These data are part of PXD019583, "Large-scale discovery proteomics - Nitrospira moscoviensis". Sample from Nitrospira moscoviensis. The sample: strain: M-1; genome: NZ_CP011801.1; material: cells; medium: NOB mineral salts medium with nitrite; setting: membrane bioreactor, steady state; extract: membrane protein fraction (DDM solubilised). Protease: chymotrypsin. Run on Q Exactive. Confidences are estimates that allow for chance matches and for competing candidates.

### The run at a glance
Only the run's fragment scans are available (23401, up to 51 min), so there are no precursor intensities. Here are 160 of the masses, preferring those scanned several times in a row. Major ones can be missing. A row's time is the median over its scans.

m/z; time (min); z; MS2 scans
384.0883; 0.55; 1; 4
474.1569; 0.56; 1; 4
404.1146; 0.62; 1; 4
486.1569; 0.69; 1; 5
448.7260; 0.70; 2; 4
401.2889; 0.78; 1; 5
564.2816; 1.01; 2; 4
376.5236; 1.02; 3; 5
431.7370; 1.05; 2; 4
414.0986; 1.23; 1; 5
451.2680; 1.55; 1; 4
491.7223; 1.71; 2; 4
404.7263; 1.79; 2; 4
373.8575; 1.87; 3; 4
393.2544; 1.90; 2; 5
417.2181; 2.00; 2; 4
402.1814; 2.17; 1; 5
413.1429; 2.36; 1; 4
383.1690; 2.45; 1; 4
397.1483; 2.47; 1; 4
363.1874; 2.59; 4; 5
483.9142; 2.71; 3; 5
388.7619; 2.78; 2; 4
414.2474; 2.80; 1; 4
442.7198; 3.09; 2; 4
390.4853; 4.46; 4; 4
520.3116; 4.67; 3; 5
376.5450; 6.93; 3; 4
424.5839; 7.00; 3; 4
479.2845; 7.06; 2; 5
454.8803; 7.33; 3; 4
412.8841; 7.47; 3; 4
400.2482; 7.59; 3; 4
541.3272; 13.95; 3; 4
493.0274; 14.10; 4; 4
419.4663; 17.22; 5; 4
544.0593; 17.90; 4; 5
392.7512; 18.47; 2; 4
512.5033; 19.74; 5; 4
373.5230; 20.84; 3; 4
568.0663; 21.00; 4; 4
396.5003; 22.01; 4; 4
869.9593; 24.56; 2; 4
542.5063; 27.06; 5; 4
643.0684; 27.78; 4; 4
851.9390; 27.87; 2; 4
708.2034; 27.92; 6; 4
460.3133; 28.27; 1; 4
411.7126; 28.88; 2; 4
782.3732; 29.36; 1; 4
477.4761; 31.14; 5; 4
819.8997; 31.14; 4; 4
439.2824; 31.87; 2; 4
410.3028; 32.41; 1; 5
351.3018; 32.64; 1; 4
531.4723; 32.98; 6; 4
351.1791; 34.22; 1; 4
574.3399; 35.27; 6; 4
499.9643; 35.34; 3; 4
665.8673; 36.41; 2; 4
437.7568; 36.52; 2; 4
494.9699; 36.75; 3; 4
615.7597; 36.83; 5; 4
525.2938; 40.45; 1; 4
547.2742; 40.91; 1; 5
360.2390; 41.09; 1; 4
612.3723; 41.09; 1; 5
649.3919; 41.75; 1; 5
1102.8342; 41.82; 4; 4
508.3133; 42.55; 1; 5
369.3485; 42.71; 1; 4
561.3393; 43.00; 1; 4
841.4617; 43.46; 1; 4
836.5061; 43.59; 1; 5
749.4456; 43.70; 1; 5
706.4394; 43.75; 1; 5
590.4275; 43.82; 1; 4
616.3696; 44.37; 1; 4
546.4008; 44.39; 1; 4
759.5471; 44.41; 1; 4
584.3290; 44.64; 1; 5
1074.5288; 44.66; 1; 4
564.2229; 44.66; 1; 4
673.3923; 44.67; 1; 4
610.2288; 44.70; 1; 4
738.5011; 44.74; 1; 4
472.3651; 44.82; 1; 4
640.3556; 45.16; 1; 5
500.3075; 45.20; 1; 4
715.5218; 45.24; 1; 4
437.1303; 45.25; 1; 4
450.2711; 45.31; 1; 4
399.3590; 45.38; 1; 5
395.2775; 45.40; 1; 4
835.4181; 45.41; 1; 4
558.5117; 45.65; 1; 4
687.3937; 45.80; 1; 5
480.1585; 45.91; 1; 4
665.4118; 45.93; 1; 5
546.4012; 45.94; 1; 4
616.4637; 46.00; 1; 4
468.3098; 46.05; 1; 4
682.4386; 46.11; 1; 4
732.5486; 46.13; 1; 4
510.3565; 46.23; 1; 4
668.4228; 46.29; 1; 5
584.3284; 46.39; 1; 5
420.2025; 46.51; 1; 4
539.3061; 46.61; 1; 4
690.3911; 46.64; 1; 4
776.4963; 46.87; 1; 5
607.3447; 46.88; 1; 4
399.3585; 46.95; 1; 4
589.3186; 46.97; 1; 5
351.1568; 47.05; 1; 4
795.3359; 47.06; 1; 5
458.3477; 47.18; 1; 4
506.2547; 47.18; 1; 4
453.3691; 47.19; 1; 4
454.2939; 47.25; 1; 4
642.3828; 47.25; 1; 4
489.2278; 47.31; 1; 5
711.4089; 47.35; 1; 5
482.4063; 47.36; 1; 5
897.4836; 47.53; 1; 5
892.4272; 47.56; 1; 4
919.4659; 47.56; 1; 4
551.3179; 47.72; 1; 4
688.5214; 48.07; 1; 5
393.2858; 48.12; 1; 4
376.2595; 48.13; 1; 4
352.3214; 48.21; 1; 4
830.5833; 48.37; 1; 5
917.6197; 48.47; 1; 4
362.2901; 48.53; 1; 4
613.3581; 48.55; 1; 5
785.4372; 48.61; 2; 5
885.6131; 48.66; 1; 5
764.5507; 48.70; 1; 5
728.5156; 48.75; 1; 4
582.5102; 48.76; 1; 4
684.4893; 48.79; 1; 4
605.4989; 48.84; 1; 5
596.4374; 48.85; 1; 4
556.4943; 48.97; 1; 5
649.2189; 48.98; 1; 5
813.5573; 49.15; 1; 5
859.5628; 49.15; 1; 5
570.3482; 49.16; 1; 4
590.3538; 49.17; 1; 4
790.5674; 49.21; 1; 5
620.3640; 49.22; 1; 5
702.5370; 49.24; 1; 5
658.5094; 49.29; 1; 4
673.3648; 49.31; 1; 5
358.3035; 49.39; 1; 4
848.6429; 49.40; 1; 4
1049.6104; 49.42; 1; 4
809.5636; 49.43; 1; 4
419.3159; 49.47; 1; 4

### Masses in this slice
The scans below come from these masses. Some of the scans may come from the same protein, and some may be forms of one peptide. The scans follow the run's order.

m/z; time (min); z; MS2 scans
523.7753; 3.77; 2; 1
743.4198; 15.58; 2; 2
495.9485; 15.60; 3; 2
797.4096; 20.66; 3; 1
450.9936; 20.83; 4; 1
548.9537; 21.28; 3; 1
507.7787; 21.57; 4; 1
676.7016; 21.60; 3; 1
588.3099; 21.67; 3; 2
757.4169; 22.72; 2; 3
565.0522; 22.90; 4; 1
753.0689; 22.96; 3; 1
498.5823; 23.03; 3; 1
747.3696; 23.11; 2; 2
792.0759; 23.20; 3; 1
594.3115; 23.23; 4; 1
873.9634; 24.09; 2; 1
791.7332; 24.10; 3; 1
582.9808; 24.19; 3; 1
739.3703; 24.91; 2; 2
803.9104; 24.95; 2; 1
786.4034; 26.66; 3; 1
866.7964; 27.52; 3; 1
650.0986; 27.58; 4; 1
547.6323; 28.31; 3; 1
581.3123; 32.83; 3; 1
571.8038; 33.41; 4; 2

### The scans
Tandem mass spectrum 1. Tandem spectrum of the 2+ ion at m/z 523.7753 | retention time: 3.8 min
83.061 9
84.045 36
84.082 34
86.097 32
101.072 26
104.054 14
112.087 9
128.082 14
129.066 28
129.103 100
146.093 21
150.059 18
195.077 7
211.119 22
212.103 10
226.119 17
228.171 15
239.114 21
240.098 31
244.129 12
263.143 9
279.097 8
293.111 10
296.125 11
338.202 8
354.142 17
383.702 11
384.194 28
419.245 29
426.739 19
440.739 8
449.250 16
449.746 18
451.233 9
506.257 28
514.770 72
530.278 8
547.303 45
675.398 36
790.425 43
Proposed peptides:
1. QQDKQRLM (high)
Protein: OmpA-like domain-containing protein (NITMOv2_2507, A0A0K2GD97)
Fragment matches: imm(Q-NH3) 84.05 | imm(K-NH3) 84.08 | imm(L/I) 86.10 | a1 101.07 | imm(M) 104.05 | imm(R-NH3) 112.09 | y1 150.06 | b2-H2O 239.11 | b2-NH3 240.10 | DK internal 244.13 | y2 263.14 | y5(2+) 338.20 | b3-H2O 354.14 | b6-H2O(2+) 383.70 | b6-NH3(2+) 384.19 | y3 419.25 | b7-NH3(2+) 440.74 | b7(2+) 449.25 | y7-NH3(2+) 451.23 | prec-H2O(2+) 514.77 | y4-NH3 530.28 | y4 547.30 | y5 675.40 | y6 790.43

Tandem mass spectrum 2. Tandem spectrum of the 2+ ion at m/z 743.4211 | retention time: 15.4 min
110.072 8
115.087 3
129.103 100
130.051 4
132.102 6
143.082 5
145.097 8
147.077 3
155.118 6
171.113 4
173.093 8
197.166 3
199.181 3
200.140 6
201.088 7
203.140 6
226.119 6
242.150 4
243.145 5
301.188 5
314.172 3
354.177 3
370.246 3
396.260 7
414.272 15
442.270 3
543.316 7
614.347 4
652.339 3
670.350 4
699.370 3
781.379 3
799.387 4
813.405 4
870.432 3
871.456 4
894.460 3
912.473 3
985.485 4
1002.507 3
Proposed peptides:
1. TAKLEAEQNKVAAL (high)
Protein: OmpA-like domain-containing protein (NITMOv2_2507, A0A0K2GD97)
Fragment matches: y1 132.10 | a2 145.10 | b2 173.09 | y2 203.14 | VAA internal 242.15 | b3 301.19 | LEA internal 314.17 | KVAA internal 370.25 | b4-H2O 396.26 | b4 414.27 | AKLE internal 442.27 | b5 543.32 | b6 614.35 | b8 871.46

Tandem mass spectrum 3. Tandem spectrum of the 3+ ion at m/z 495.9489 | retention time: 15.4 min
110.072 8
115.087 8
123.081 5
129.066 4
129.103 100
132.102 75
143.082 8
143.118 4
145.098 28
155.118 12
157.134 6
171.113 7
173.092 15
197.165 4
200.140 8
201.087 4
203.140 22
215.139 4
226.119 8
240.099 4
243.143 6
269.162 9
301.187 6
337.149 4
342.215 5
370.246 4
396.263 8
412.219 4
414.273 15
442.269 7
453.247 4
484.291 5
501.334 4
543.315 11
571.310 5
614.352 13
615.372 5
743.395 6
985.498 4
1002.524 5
The same neutral mass as scan 2, at another charge and at about the same time. Shared peaks include that scan's b2, b3, b4, b5, b6, y1 and y2.
Proposed peptides:
1. TAKLEAEQNKVAAL (high)
Protein: OmpA-like domain-containing protein (NITMOv2_2507, A0A0K2GD97)
Fragment matches: AA-CO internal 115.09 | y1 132.10 | AA internal 143.08 | VA-CO internal 143.12 | a2 145.10 | VA internal 171.11 | b2 173.09 | AK internal 200.14 | EA internal 201.09 | y2 203.14 | NK internal 243.14 | b3 301.19 | NKV internal 342.22 | KVAA internal 370.25 | b4-H2O 396.26 | b4 414.27 | AKLE internal 442.27 | b5 543.32 | b6 614.35 | b7 743.40 | b9 985.50

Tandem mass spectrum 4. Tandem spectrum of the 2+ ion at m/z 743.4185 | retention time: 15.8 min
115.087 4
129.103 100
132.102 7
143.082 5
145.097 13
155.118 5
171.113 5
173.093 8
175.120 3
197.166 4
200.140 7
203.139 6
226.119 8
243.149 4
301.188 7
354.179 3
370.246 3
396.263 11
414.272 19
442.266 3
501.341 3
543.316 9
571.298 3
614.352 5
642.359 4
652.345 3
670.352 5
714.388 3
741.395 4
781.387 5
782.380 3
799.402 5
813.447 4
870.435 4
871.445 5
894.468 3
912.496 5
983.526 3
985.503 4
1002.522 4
Same neutral mass as scan 3, in a different charge state and at about the same time. The peaks in common include scan 3's b2, b3, b4, b5, b6, b9, y1 and y2.
Proposed peptides:
1. TAKLEAEQNKVAAL (high)
Protein: OmpA-like domain-containing protein (NITMOv2_2507, A0A0K2GD97)
Fragment matches: y1 132.10 | a2 145.10 | b2 173.09 | y2 203.14 | b3 301.19 | KVAA internal 370.25 | b4-H2O 396.26 | b4 414.27 | AKLE internal 442.27 | y5 501.34 | b5 543.32 | b6 614.35 | b12(2+) 642.36 | b9 985.50

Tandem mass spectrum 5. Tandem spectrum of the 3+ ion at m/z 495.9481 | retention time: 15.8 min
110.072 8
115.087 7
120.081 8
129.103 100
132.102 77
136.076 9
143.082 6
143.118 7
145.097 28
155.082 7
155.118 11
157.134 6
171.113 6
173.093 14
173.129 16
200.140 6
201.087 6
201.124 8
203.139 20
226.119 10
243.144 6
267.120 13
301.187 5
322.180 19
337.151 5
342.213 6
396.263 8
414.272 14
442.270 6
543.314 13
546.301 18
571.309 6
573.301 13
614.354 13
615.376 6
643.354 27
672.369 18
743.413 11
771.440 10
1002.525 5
Same neutral mass as scan 4, in a different charge state and at about the same time. The peaks in common include scan 4's b2, b3, b4, b5, b6, y1 and y2.
Proposed peptides:
1. TAKLEAEQNKVAAL (high)
Protein: OmpA-like domain-containing protein (NITMOv2_2507, A0A0K2GD97)
Fragment matches: y1 132.10 | a2 145.10 | b2-H2O 155.08 | b2 173.09 | y2 203.14 | b3 301.19 | NKV internal 342.21 | b4-H2O 396.26 | b4 414.27 | AKLE internal 442.27 | b5 543.31 | b6 614.35

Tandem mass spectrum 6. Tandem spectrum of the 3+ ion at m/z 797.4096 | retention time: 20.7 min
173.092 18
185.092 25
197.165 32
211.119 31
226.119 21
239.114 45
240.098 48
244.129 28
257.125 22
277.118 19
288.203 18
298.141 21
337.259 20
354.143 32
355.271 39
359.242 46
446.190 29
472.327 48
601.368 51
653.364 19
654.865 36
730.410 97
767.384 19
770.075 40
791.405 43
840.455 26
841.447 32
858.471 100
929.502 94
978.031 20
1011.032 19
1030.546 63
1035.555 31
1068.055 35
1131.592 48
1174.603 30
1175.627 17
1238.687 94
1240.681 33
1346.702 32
Proposed peptides:
1. QQDKQRLM[Oxidation]GGTTTAQEEIARL (high)
Protein: OmpA-like domain-containing protein (NITMOv2_2507, A0A0K2GD97)
Fragment matches: TA internal 173.09 | b2-H2O 239.11 | b2-NH3 240.10 | DK internal 244.13 | b2 257.13 | y2 288.20 | b3-H2O 354.14 | y3 359.24 | y4 472.33 | y5 601.37 | y6 730.41 | b6-NH3 767.38 | prec-H2O(3+) 791.41 | y7-H2O 840.46 | y7-NH3 841.45 | y7 858.47 | y8 929.50 | y9 1030.55 | y10 1131.59 | y13 1346.70

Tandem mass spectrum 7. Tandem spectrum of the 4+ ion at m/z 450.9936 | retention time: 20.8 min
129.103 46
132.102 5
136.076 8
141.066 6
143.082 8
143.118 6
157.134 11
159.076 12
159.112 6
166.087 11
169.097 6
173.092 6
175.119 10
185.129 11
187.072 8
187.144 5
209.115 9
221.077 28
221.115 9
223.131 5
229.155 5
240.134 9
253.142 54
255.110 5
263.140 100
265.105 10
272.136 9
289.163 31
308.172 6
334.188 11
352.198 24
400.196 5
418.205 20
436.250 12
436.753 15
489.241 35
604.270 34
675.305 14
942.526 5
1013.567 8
Proposed peptides:
1. EKEKTAIAAALADAENR (high)
Protein: OmpA-like domain-containing protein (NITMOv2_2507, A0A0K2GD97)
Fragment matches: y1 175.12 | b2-H2O 240.13 | y2-NH3 272.14 | y2 289.16 | y3-H2O 400.20 | y3 418.21 | b8(2+) 436.25 | y4 489.24 | y5 604.27 | y6 675.31 | b9 942.53 | b10 1013.57

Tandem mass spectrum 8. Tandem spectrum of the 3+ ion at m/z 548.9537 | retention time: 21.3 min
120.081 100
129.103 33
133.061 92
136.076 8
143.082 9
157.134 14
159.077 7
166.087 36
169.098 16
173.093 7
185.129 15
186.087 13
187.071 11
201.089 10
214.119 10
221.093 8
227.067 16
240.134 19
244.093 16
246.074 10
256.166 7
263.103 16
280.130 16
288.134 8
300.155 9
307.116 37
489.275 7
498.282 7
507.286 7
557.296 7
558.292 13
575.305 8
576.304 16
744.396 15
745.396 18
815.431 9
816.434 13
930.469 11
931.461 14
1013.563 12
Proposed peptides:
1. EKEKTAIAAALADAEN (low)
Protein: OmpA-like domain-containing protein (NITMOv2_2507, A0A0K2GD97), if the peptide is right
Fragment matches: y1 133.06 | AAA internal 214.12 | b2-H2O 240.13 | y2-H2O 244.09 | AIA internal 256.17 | b5-NH3(2+) 300.16 | b10-H2O(2+) 498.28 | b10(2+) 507.29 | b10 1013.56

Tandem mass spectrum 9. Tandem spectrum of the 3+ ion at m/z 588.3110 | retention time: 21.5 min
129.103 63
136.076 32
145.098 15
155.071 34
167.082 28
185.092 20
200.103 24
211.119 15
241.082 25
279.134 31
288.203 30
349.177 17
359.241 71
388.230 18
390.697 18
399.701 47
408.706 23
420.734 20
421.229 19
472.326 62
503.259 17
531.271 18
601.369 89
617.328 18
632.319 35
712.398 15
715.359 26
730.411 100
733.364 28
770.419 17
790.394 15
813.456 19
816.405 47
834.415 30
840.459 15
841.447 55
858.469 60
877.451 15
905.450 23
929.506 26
Compared with scan 6, this peptide measures about 627.30 Da lighter. Recurring here: that scan's y2, y3, y4, y5, y6, y7 and y8.
Proposed peptides:
1. RLM[Oxidation]GGTTTAQEEIARL (high)
Protein: OmpA-like domain-containing protein (NITMOv2_2507, A0A0K2GD97)
Fragment matches: AQ internal 200.10 | y2 288.20 | y3 359.24 | b8-H2O(2+) 408.71 | y7-H2O(2+) 420.73 | y7-NH3(2+) 421.23 | y4 472.33 | b5 531.27 | y5 601.37 | b6 632.32 | y6-H2O 712.40 | b7-H2O 715.36 | y6 730.41 | b7 733.36 | b8-CH4SO 770.42 | b15(2+) 816.41 | b8 834.42 | y7-H2O 840.46 | y7-NH3 841.45 | y7 858.47 | a9 877.45 | b9 905.45 | y8 929.51

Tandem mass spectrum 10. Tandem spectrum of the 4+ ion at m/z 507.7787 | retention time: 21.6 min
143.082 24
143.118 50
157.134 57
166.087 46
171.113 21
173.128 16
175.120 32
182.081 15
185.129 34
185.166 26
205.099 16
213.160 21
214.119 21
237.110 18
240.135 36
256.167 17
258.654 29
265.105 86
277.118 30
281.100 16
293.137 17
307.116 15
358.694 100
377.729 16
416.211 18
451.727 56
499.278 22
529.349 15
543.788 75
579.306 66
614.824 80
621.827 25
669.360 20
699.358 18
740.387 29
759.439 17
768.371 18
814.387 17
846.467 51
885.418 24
Proposed peptides:
1. EKEKTAIAAALADAENRAR (fairly high)
Protein: OmpA-like domain-containing protein (NITMOv2_2507, A0A0K2GD97)
Fragment matches: AA internal 143.08 | AI-CO internal 157.13 | y1 175.12 | AI internal 185.13 | AAA internal 214.12 | b2-H2O 240.14 | AIA internal 256.17 | y4(2+) 258.65 | y6(2+) 358.69 | y7(2+) 416.21 | y8(2+) 451.73 | y4-NH3 499.28 | y10(2+) 543.79 | y11(2+) 579.31 | y12(2+) 614.82 | b6-H2O 669.36 | y6-NH3 699.36 | y7-NH3 814.39 | y8-NH3 885.42

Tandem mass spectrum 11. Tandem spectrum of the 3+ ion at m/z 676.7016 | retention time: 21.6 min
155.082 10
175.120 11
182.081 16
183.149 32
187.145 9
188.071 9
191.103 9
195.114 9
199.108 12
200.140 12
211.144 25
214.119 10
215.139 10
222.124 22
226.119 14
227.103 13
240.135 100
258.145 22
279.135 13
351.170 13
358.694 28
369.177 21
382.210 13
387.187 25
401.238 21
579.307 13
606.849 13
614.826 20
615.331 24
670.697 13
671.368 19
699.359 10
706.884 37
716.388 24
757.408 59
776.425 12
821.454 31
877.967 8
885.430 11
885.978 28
The same neutral mass as scan 10, at another charge and at about the same time. The peaks in common include that scan's y1, y6(2+), y11(2+) and y12(2+).
Proposed peptides:
1. EKEKTAIAAALADAENRAR (high)
Protein: OmpA-like domain-containing protein (NITMOv2_2507, A0A0K2GD97)
Fragment matches: y1 175.12 | AAA internal 214.12 | b2-H2O 240.14 | b2 258.15 | y6(2+) 358.69 | b3-H2O 369.18 | b3 387.19 | y11(2+) 579.31 | y12(2+) 614.83 | y12(2+) M+1 615.33 | prec-H2O(3+) 670.70 | y13(2+) 671.37 | y6-NH3 699.36 | y14(2+) 706.88 | y6 716.39 | y15(2+) 757.41 | y16(2+) 821.45 | y8-NH3 885.43 | y17(2+) 885.98

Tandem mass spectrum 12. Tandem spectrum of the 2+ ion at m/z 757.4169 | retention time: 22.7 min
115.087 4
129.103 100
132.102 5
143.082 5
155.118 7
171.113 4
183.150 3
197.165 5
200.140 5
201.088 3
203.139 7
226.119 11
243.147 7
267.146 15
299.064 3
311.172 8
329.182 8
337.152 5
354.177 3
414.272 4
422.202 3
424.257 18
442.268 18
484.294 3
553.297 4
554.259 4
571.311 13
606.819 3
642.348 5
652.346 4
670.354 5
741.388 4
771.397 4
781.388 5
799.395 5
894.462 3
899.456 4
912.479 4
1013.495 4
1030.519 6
Compared with scan 2, this peptide measures about 27.99 Da heavier. The peaks in common include scan 2's y1 and y2. Shifted by that mass: that scan's b2 to 201.09, b3 to 329.18, b4 to 442.27, b5 to 571.31, b6 to 642.35.
Proposed peptides:
1. [Formyl]-TAKLEAEQNKVAAL (fairly high)
Protein: OmpA-like domain-containing protein (NITMOv2_2507, A0A0K2GD97)
Fragment matches: y1 132.10 | b2 201.09 | y2 203.14 | b3-H2O 311.17 | b3 329.18 | a4 414.27 | b4-H2O 424.26 | b4 442.27 | b5-H2O 553.30 | b5 571.31 | b6 642.35 | b7 771.40 | b8 899.46 | b9 1013.50

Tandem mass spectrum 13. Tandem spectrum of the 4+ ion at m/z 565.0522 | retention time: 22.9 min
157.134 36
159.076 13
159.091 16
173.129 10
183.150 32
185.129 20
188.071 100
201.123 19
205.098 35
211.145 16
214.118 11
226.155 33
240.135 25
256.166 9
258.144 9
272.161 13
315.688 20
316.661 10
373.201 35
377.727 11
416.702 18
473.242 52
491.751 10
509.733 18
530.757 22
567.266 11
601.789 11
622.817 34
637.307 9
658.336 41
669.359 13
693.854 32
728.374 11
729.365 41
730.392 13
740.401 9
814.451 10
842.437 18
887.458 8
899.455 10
Compared with scan 10, the neutral mass is about 229.09 Da heavier. Moved by the same mass, divided by the ion's charge: scan 10's y4(2+) to 373.20 (y6(2+) here), y6(2+) to 473.24 (y8(2+) here), y7(2+) to 530.76 (y9(2+) here), y10(2+) to 658.34 (y12(2+) here), y11(2+) to 693.85 (y13(2+) here).
Proposed peptides:
1. EKEKTAIAAALADAEN[Deamidated]RARDL (fairly high)
Protein: OmpA-like domain-containing protein (NITMOv2_2507, A0A0K2GD97)
Fragment matches: AAA internal 214.12 | b2-H2O 240.14 | AIA internal 256.17 | b2 258.14 | y5(2+) 315.69 | y6(2+) 373.20 | y8(2+) 473.24 | y9(2+) 530.76 | y11(2+) 622.82 | y12(2+) 658.34 | b6-H2O 669.36 | y13(2+) 693.85 | y6-NH3 728.37 | y14(2+) 729.37

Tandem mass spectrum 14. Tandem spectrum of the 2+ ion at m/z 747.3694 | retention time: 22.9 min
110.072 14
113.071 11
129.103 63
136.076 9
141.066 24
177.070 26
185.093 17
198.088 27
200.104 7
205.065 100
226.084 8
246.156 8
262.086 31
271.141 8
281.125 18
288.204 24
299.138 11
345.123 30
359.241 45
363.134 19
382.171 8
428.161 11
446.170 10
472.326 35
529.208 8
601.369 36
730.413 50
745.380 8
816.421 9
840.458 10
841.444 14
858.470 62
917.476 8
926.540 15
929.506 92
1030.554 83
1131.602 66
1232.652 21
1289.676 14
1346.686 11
Relative to scan 9, the neutral mass is about 269.19 Da lighter. Recurring here: scan 9's y2, y3, y4, y5, y6, y7 and y8. Moved by the same mass: that scan's b5 to 262.09 (b3 here), b6 to 363.13 (b4 here).
Proposed peptides:
1. M[Oxidation]GGTTTAQEEIARL (high)
Protein: OmpA-like domain-containing protein (NITMOv2_2507, A0A0K2GD97)
Fragment matches: b2-CH4SO 141.07 | a2 177.07 | b3-CH4SO 198.09 | AQ internal 200.10 | b2 205.07 | b3 262.09 | y2 288.20 | b4-CH4SO 299.14 | b4-H2O 345.12 | y3 359.24 | b4 363.13 | b5-H2O 446.17 | y4 472.33 | y5 601.37 | y6 730.41 | y7-H2O 840.46 | y7-NH3 841.44 | y7 858.47 | y8 929.51 | y9 1030.55 | y10 1131.60 | y11 1232.65 | y12 1289.68 | y13 1346.69

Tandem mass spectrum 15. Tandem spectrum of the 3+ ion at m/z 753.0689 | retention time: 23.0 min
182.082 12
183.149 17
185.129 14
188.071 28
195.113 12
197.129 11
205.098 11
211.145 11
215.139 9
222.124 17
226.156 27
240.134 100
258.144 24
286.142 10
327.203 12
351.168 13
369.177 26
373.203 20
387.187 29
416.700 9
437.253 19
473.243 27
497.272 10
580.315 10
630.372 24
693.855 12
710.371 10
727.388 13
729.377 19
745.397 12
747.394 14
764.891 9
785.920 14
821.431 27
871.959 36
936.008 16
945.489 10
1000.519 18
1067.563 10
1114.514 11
Same neutral mass as scan 13, at another charge and at about the same time. Shared peaks include that scan's b2, y6(2+), y8(2+), y13(2+) and y14(2+).
Proposed peptides:
1. EKEKTAIAAALADAEN[Deamidated]RARDL (fairly high)
Protein: OmpA-like domain-containing protein (NITMOv2_2507, A0A0K2GD97)
Fragment matches: AI internal 185.13 | b2-H2O 240.13 | b2 258.14 | AIAA internal 327.20 | b3-H2O 369.18 | y6(2+) 373.20 | b3 387.19 | y8(2+) 473.24 | b4-H2O 497.27 | y5 630.37 | y13(2+) 693.86 | y6-H2O 727.39 | y14(2+) 729.38 | y6 745.40 | prec-NH3(3+) 747.39 | y15(2+) 785.92 | y16(2+) 821.43 | y17(2+) 871.96 | y18(2+) 936.01 | y8 945.49 | y19(2+) 1000.52 | y10-NH3 1114.51

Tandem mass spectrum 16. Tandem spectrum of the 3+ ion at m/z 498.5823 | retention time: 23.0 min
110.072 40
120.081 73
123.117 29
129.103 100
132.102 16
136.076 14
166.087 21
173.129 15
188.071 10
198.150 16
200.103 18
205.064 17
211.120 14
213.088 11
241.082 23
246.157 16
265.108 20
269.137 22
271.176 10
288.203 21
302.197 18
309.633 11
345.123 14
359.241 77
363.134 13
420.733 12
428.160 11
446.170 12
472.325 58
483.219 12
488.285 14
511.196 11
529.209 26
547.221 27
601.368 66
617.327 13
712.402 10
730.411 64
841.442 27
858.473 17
Same neutral mass as scan 14, in a different charge state and at about the same time. The peaks in common include scan 14's b2, b4, y2, y3, y4, y5, y6 and y7.
Proposed peptides:
1. M[Oxidation]GGTTTAQEEIARL (high)
Protein: OmpA-like domain-containing protein (NITMOv2_2507, A0A0K2GD97)
Fragment matches: y1 132.10 | AQ internal 200.10 | b2 205.06 | y2-NH3 271.18 | y2 288.20 | b4-H2O 345.12 | y3 359.24 | b4 363.13 | y7-H2O(2+) 420.73 | b5-H2O 446.17 | y4 472.33 | b6-H2O 547.22 | y5 601.37 | y6-H2O 712.40 | y6 730.41 | y7-NH3 841.44 | y7 858.47

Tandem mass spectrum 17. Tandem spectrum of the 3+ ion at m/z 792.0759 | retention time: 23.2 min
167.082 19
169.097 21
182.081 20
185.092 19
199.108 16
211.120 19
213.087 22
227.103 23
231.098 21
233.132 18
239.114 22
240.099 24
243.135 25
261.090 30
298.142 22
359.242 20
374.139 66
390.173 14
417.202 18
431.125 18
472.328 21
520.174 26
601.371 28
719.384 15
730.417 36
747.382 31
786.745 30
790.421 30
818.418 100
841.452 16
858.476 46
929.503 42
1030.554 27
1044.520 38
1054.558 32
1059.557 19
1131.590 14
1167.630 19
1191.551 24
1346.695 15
Against scan 6, this peptide measures about 16.00 Da lighter. Shared peaks include that scan's y4, y5, y6, y7, y8, y9, y10 and y13.
Proposed peptides:
1. QQDKQRLMGGTTTAQEEIARL (high)
Protein: OmpA-like domain-containing protein (NITMOv2_2507, A0A0K2GD97)
Fragment matches: b2-H2O 239.11 | b2-NH3 240.10 | y3 359.24 | y4 472.33 | y5 601.37 | y6 730.42 | y7-NH3 841.45 | y7 858.48 | y8 929.50 | y9 1030.55 | y19(2+) 1059.56 | y10 1131.59 | y13 1346.70

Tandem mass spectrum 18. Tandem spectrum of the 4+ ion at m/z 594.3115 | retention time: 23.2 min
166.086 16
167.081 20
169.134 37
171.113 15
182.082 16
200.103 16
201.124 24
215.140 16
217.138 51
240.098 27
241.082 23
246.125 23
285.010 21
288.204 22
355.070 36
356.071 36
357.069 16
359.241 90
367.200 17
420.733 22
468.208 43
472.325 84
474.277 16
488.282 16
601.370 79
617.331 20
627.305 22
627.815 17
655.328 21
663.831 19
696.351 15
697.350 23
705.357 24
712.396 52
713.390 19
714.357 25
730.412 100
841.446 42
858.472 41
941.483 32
Same neutral mass as scan 17, at another charge and at about the same time. The peaks in common include that scan's y3, y4, y5, y6 and y7.
Proposed peptides:
1. QQDKQRLMGGTTTAQEEIARL (fairly high)
Protein: OmpA-like domain-containing protein (NITMOv2_2507, A0A0K2GD97)
Fragment matches: AQ internal 200.10 | b2-NH3 240.10 | y2 288.20 | y3 359.24 | y7-H2O(2+) 420.73 | y4 472.33 | y5 601.37 | b12-H2O(2+) 663.83 | b19(3+) 696.35 | y6-H2O 712.40 | y6-NH3 713.39 | b13-H2O(2+) 714.36 | y6 730.41 | y7-NH3 841.45 | y7 858.47

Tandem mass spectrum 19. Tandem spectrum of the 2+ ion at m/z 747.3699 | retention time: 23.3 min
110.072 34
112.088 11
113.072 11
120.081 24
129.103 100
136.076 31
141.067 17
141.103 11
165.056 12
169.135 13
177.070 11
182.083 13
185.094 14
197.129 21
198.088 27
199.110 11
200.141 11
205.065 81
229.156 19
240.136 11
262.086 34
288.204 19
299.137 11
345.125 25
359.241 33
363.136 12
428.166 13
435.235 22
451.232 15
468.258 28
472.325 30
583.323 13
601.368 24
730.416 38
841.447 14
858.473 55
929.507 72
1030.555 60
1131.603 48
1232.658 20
Same neutral mass as scan 16, in a different charge state and at about the same time. Recurring here: that scan's b2, b4, y2, y3, y4, y5, y6 and y7.
Proposed peptides:
1. M[Oxidation]GGTTTAQEEIARL (high)
Protein: OmpA-like domain-containing protein (NITMOv2_2507, A0A0K2GD97)
Fragment matches: imm(R-NH3) 112.09 | b2-CH4SO 141.07 | a2 177.07 | b3-CH4SO 198.09 | b2 205.07 | b3 262.09 | y2 288.20 | b4-CH4SO 299.14 | b4-H2O 345.13 | y3 359.24 | b4 363.14 | y4 472.33 | y5 601.37 | y6 730.42 | y7-NH3 841.45 | y7 858.47 | y8 929.51 | y9 1030.56 | y10 1131.60 | y11 1232.66

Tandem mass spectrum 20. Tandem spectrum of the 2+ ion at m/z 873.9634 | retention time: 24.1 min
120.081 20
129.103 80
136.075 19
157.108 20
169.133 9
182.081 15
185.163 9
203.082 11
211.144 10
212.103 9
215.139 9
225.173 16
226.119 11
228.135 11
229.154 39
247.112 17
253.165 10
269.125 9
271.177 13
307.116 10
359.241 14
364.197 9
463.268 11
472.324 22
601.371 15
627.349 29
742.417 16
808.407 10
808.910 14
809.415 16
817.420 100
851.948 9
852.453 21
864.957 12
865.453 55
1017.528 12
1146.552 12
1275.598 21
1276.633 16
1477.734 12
Relative to scan 9, this peptide measures about 16.00 Da lighter. The peaks in common include scan 9's y3, y4 and y5. Moved by the same mass, divided by the ion's charge: scan 9's b15(2+) to 808.41.
Proposed peptides:
1. RLMGGTTTAQEEIARL (fairly high)
Protein: OmpA-like domain-containing protein (NITMOv2_2507, A0A0K2GD97)
Fragment matches: b2-NH3 253.17 | y2-NH3 271.18 | y3 359.24 | y4 472.32 | y5 601.37 | b15(2+) 808.41 | b15(2+) M+1 808.91 | b15(2+) M+2 809.42 | prec-H2O(2+) 864.96 | prec-NH3(2+) 865.45 | b10 1017.53 | b11 1146.55 | b12 1275.60 | y14 1477.73

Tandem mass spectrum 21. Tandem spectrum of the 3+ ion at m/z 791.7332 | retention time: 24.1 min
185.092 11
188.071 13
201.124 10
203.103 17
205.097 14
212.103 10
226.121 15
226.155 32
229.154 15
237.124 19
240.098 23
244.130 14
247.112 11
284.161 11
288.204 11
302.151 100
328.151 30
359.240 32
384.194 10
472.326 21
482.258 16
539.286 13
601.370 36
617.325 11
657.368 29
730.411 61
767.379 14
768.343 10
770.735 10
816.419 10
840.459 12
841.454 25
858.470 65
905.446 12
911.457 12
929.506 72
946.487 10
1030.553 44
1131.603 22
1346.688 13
Relative to scan 6, the neutral mass is about 17.03 Da lighter. Recurring here: scan 6's y4, y5, y6, y7, y8, y9, y10 and y13. Shifted by that mass: that scan's b2 to 240.10.
Proposed peptides:
1. [Gln->pyro-Glu]-QQDKQRLM[Oxidation]GGTTTAQEEIARL (high)
Protein: OmpA-like domain-containing protein (NITMOv2_2507, A0A0K2GD97)
Fragment matches: TT-H2O internal 185.09 | TT internal 203.10 | a2 212.10 | b2 240.10 | DK internal 244.13 | y2 288.20 | y3 359.24 | b6(2+) 384.19 | y4 472.33 | y5 601.37 | y6 730.41 | b6 767.38 | y7-H2O 840.46 | y7 858.47 | y8 929.51 | y9 1030.55 | y10 1131.60 | y13 1346.69

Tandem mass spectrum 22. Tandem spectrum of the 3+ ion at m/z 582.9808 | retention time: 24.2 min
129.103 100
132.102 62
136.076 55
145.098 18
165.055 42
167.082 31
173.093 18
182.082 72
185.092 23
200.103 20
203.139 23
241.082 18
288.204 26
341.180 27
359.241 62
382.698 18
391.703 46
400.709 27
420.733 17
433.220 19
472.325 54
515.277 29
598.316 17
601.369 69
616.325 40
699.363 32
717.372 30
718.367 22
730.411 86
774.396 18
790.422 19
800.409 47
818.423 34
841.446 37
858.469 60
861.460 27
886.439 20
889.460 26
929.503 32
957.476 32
The same neutral mass as scan 20, in a different charge state and at about the same time. Recurring here: that scan's y3, y4 and y5.
Proposed peptides:
1. RLMGGTTTAQEEIARL (high)
Protein: OmpA-like domain-containing protein (NITMOv2_2507, A0A0K2GD97)
Fragment matches: y1 132.10 | TA-CO internal 145.10 | TA internal 173.09 | AQ internal 200.10 | y2 288.20 | y3 359.24 | b8-H2O(2+) 400.71 | y7-H2O(2+) 420.73 | y4 472.33 | b5 515.28 | b6-H2O 598.32 | y5 601.37 | b6 616.33 | b7-H2O 699.36 | b7 717.37 | y6 730.41 | a8 790.42 | b8-H2O 800.41 | b8 818.42 | y7-NH3 841.45 | y7 858.47 | a9 861.46 | b9 889.46 | y8 929.50

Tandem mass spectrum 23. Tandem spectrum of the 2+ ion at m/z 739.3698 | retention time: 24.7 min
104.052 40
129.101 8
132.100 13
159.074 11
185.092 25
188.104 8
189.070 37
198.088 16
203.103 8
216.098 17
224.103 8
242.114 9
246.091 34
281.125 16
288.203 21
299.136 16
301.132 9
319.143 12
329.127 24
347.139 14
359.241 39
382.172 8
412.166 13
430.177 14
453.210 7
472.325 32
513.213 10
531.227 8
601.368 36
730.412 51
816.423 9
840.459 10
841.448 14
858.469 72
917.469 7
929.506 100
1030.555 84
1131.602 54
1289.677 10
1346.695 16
Against scan 14, this peptide measures about 16.00 Da lighter. The peaks in common include scan 14's y5, y6, y7, y8, y9, y10, y12 and y13. Shifted by that mass: scan 14's b2 to 189.07, b3 to 246.09, b4 to 347.14.
Proposed peptides:
1. MGGTTTAQEEIARL (high)
Protein: OmpA-like domain-containing protein (NITMOv2_2507, A0A0K2GD97)
Fragment matches: imm(M) 104.05 | y1 132.10 | TT-H2O internal 185.09 | b2 189.07 | GGT-H2O internal 198.09 | TT internal 203.10 | GGT internal 216.10 | b3 246.09 | y2 288.20 | a4 319.14 | b4-H2O 329.13 | b4 347.14 | y3 359.24 | b5-H2O 430.18 | y4 472.33 | b6-H2O 531.23 | y5 601.37 | y6 730.41 | y7-H2O 840.46 | y7-NH3 841.45 | y7 858.47 | y8 929.51 | y9 1030.56 | y10 1131.60 | y12 1289.68 | y13 1346.70

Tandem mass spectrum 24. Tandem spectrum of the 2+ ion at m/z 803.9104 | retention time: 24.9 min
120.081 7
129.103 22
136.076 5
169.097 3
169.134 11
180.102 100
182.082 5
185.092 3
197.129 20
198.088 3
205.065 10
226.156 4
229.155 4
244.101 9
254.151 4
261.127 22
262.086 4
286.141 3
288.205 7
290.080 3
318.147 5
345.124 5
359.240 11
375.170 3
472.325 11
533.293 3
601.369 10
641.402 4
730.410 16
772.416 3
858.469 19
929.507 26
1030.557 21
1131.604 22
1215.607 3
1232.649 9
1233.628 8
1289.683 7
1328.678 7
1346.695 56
Compared with scan 19, this peptide measures about 113.08 Da heavier. Recurring here: scan 19's y4, y5, y6, y7, y8, y9, y10 and y11. Moved by the same mass: that scan's b2 to 318.15 (b3 here), b3 to 375.17 (b4 here).
Proposed peptides:
1. LM[Oxidation]GGTTTAQEEIARL (high)
Protein: OmpA-like domain-containing protein (NITMOv2_2507, A0A0K2GD97)
Fragment matches: b2-CH4SO 197.13 | M[Oxidation]G internal 205.07 | b3-CH4SO 254.15 | b2 261.13 | M[Oxidation]GG internal 262.09 | y2 288.21 | b3 318.15 | y3 359.24 | b4 375.17 | y4 472.33 | y5 601.37 | y6 730.41 | y7 858.47 | y8 929.51 | y9 1030.56 | y10 1131.60 | y11 1232.65 | y12 1289.68 | y13-H2O 1328.68 | y13 1346.70

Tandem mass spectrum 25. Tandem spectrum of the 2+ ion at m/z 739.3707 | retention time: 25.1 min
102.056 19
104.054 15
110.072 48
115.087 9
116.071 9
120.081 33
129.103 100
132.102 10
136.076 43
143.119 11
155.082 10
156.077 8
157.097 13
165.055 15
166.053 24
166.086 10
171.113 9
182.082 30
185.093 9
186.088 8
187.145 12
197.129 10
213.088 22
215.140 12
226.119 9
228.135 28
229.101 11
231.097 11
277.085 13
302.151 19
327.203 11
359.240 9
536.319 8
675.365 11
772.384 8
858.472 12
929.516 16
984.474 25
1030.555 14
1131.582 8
The same precursor as scan 23 and at about the same time. Recurring here: that scan's y1, y3, y7, y8 and y9.
Proposed peptides:
1. MGGTTTAQEEIARL (fairly high)
Protein: OmpA-like domain-containing protein (NITMOv2_2507, A0A0K2GD97)
Fragment matches: imm(E) 102.06 | imm(M) 104.05 | y1 132.10 | y3 359.24 | y7 858.47 | y8 929.52 | y9 1030.56

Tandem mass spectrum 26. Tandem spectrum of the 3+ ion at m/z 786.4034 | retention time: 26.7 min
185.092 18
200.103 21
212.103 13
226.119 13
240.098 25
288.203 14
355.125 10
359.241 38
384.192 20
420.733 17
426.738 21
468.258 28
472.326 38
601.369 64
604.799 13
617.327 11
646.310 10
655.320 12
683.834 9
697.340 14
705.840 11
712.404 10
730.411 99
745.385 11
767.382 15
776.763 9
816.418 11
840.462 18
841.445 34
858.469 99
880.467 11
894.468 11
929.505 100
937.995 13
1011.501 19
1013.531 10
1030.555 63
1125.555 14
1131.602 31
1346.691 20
Compared with scan 21, this peptide measures about 15.99 Da lighter. Shared peaks include scan 21's y4, y5, y6, y7, y8, y9, y10 and y13.
Proposed peptides:
1. [Gln->pyro-Glu]-QQDKQRLMGGTTTAQEEIARL (high)
Protein: OmpA-like domain-containing protein (NITMOv2_2507, A0A0K2GD97)
Fragment matches: AQ internal 200.10 | a2 212.10 | b2 240.10 | y2 288.20 | b3 355.13 | y3 359.24 | b6(2+) 384.19 | y7-H2O(2+) 420.73 | y4 472.33 | y5 601.37 | b11-H2O(2+) 604.80 | b12-H2O(2+) 655.32 | b13-H2O(2+) 705.84 | y6-H2O 712.40 | y6 730.41 | b6 767.38 | y7-H2O 840.46 | y7-NH3 841.45 | y7 858.47 | b7 880.47 | y8 929.51 | y17(2+) 938.00 | b8 1011.50 | y9-NH3 1013.53 | y9 1030.56 | b10 1125.56 | y10 1131.60 | y13 1346.69

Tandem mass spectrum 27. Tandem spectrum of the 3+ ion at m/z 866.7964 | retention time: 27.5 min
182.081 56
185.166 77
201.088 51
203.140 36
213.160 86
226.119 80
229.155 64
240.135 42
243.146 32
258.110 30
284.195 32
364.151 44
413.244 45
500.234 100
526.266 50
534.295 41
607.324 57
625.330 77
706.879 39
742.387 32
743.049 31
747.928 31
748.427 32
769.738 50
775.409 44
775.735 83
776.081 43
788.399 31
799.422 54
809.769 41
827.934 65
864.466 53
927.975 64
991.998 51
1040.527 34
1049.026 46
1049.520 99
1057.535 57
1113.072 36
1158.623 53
Proposed peptides:
1. ADAENRARDLTAKLEAEQNKVAAL selected as M+1 (fairly high)
Protein: OmpA-like domain-containing protein (NITMOv2_2507, A0A0K2GD97)
Fragment matches: y2 203.14 | b3 258.11 | b9(2+) 500.23 | b15(2+) 827.93 | b17(2+) 927.98 | b18(2+) 992.00 | b19(2+) 1049.03 | b19(2+) M+1 1049.52 | b20(2+) 1113.07

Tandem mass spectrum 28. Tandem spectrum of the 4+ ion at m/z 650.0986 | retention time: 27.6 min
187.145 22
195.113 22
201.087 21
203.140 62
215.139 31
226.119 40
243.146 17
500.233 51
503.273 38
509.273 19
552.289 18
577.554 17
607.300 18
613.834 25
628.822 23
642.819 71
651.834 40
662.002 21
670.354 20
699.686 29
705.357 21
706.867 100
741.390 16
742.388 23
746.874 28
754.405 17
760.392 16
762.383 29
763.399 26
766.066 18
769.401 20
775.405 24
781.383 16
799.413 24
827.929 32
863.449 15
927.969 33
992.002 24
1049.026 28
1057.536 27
Proposed peptides:
1. ADAENRARDLTAKLEAEQNKVAAL (high)
Protein: OmpA-like domain-containing protein (NITMOv2_2507, A0A0K2GD97)
Fragment matches: LT-CO internal 187.15 | AE internal 201.09 | y2 203.14 | LT internal 215.14 | NK internal 243.15 | b9(2+) 500.23 | b14(3+) 509.27 | b15(3+) 552.29 | b11(2+) 607.30 | b12(2+) 642.82 | b19(3+) 699.69 | b13(2+) 706.87 | b20(3+) 742.39 | b14-H2O(2+) 754.41 | b14(2+) 763.40 | b21(3+) 775.41 | b15(2+) 827.93 | b16(2+) 863.45 | b17(2+) 927.97 | b18(2+) 992.00 | b19(2+) 1049.03

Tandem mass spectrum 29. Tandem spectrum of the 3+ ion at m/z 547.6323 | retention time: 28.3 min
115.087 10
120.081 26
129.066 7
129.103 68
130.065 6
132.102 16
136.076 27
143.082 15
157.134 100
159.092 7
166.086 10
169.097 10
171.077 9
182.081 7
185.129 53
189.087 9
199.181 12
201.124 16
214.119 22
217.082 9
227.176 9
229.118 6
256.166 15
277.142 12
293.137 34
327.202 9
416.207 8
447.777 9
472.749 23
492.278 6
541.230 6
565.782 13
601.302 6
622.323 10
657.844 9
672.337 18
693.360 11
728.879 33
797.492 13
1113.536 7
Proposed peptides:
1. AIAAALADAENRARDL (fairly high)
Protein: OmpA-like domain-containing protein (NITMOv2_2507, A0A0K2GD97)
Fragment matches: AA-CO internal 115.09 | y1 132.10 | AA internal 143.08 | a2 157.13 | b2 185.13 | AAA internal 214.12 | y2-H2O 229.12 | b3 256.17 | b4 327.20 | y8(2+) 472.75 | y10(2+) 565.78 | y11(2+) 622.32 | y12(2+) 657.84 | y13(2+) 693.36 | y14(2+) 728.88 | y10-NH3 1113.54

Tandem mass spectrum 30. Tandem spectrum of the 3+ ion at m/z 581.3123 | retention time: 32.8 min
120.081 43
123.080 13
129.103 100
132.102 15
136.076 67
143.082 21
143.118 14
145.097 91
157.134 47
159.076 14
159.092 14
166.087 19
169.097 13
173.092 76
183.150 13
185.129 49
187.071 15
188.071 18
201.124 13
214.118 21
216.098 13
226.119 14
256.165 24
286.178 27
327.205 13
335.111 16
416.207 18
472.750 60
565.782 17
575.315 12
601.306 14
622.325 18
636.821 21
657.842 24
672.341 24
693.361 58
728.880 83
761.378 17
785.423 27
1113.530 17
Relative to scan 29, this peptide measures about 101.04 Da heavier. Shared peaks include scan 29's y1, y8(2+), y10(2+), y11(2+), y12(2+), y13(2+) and y14(2+). Moved by the same mass: that scan's b2 to 286.18 (b3 here).
Proposed peptides:
1. TAIAAALADAENRARDL (high)
Protein: OmpA-like domain-containing protein (NITMOv2_2507, A0A0K2GD97)
Fragment matches: y1 132.10 | AA internal 143.08 | a2 145.10 | AI-CO internal 157.13 | AD-CO internal 159.08 | b2 173.09 | AI internal 185.13 | AD internal 187.07 | AAA internal 214.12 | AIA internal 256.17 | b3 286.18 | AIAA internal 327.21 | y8(2+) 472.75 | y10(2+) 565.78 | y11(2+) 622.33 | y12(2+) 657.84 | y13(2+) 693.36 | y14(2+) 728.88 | y15(2+) 785.42 | y10-NH3 1113.53

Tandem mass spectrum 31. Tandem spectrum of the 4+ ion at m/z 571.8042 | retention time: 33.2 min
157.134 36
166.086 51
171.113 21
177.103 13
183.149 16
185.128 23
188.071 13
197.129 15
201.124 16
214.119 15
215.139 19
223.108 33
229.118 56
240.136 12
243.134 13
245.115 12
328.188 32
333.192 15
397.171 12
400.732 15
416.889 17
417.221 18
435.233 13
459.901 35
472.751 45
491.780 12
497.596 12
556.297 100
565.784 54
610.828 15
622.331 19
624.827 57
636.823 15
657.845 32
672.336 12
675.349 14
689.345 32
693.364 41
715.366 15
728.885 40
Proposed peptides: unknown

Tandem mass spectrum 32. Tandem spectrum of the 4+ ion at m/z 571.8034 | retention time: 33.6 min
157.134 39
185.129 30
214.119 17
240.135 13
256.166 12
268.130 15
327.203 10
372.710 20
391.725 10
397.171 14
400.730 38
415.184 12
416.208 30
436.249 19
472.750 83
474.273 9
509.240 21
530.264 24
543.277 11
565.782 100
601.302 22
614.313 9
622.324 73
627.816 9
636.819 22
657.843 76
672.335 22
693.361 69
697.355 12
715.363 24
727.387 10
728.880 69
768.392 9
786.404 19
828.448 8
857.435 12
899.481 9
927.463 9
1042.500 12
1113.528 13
Compared with scan 30, the neutral mass is about 542.27 Da heavier. Shared peaks include that scan's y8(2+), y10(2+), y11(2+), y12(2+), y13(2+) and y14(2+). Shifted by that mass: that scan's b2 to 715.36 (b6 here), b3 to 828.45 (b7 here).
Proposed peptides:
1. [Formyl]-EKEKTAIAAALADAENRARDL (fairly high)
Protein: OmpA-like domain-containing protein (NITMOv2_2507, A0A0K2GD97)
Fragment matches: AI-CO internal 157.13 | AI internal 185.13 | AAA internal 214.12 | AIA internal 256.17 | b2-H2O 268.13 | AIAA internal 327.20 | y6(2+) 372.71 | b3-H2O 397.17 | b3 415.18 | y8(2+) 472.75 | y4 474.27 | y9(2+) 530.26 | b4 543.28 | y10(2+) 565.78 | y11(2+) 622.32 | y12(2+) 657.84 | y13(2+) 693.36 | b6-H2O 697.36 | b6 715.36 | y6-NH3 727.39 | y14(2+) 728.88 | b7 828.45 | b8 899.48 | y8-NH3 927.46 | y9-NH3 1042.50 | y10-NH3 1113.53

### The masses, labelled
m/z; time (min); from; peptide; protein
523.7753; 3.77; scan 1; QQDKQRLM; OmpA-like domain-containing protein (A0A0K2GD97)
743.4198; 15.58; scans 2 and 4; TAKLEAEQNKVAAL; OmpA-like domain-containing protein (A0A0K2GD97)
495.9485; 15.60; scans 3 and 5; TAKLEAEQNKVAAL; OmpA-like domain-containing protein (A0A0K2GD97)
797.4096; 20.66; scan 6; QQDKQRLM[Oxidation]GGTTTAQEEIARL; OmpA-like domain-containing protein (A0A0K2GD97)
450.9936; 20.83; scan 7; EKEKTAIAAALADAENR; OmpA-like domain-containing protein (A0A0K2GD97)
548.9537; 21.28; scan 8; EKEKTAIAAALADAEN (uncertain); OmpA-like domain-containing protein (A0A0K2GD97), if the peptide is right
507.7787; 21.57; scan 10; EKEKTAIAAALADAENRAR; OmpA-like domain-containing protein (A0A0K2GD97)
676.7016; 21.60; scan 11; EKEKTAIAAALADAENRAR; OmpA-like domain-containing protein (A0A0K2GD97)
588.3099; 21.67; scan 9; RLM[Oxidation]GGTTTAQEEIARL; OmpA-like domain-containing protein (A0A0K2GD97)
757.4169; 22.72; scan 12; [Formyl]-TAKLEAEQNKVAAL; OmpA-like domain-containing protein (A0A0K2GD97)
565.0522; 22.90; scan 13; EKEKTAIAAALADAEN[Deamidated]RARDL; OmpA-like domain-containing protein (A0A0K2GD97)
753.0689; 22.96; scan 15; EKEKTAIAAALADAEN[Deamidated]RARDL; OmpA-like domain-containing protein (A0A0K2GD97)
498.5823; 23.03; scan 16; M[Oxidation]GGTTTAQEEIARL; OmpA-like domain-containing protein (A0A0K2GD97)
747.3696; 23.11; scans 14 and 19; M[Oxidation]GGTTTAQEEIARL; OmpA-like domain-containing protein (A0A0K2GD97)
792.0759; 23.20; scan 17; QQDKQRLMGGTTTAQEEIARL; OmpA-like domain-containing protein (A0A0K2GD97)
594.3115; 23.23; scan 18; QQDKQRLMGGTTTAQEEIARL; OmpA-like domain-containing protein (A0A0K2GD97)
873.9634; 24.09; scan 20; RLMGGTTTAQEEIARL; OmpA-like domain-containing protein (A0A0K2GD97)
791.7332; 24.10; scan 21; [Gln->pyro-Glu]-QQDKQRLM[Oxidation]GGTTTAQEEIARL; OmpA-like domain-containing protein (A0A0K2GD97)
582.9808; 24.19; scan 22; RLMGGTTTAQEEIARL; OmpA-like domain-containing protein (A0A0K2GD97)
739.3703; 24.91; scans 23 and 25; MGGTTTAQEEIARL; OmpA-like domain-containing protein (A0A0K2GD97)
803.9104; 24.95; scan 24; LM[Oxidation]GGTTTAQEEIARL; OmpA-like domain-containing protein (A0A0K2GD97)
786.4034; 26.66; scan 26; [Gln->pyro-Glu]-QQDKQRLMGGTTTAQEEIARL; OmpA-like domain-containing protein (A0A0K2GD97)
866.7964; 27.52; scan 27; ADAENRARDLTAKLEAEQNKVAAL selected as M+1; OmpA-like domain-containing protein (A0A0K2GD97)
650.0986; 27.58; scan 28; ADAENRARDLTAKLEAEQNKVAAL; OmpA-like domain-containing protein (A0A0K2GD97)
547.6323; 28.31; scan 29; AIAAALADAENRARDL; OmpA-like domain-containing protein (A0A0K2GD97)
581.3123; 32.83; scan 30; TAIAAALADAENRARDL; OmpA-like domain-containing protein (A0A0K2GD97)
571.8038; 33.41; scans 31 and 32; [Formyl]-EKEKTAIAAALADAENRARDL; OmpA-like domain-containing protein (A0A0K2GD97)

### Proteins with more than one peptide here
- Scans 1, 2, 3, 4, 5, 6, 7, 9, 10, 11, 12, 13, 14, 15, 16, 17, 18, 19, 20, 21, 22, 23, 24, 25, 26, 27, 28, 29, 30 and 32: 12 peptides of OmpA-like domain-containing protein (NITMOv2_2507, A0A0K2GD97). These scans cover residues 163-218 of its 513 residues. Scan 8 may belong here too.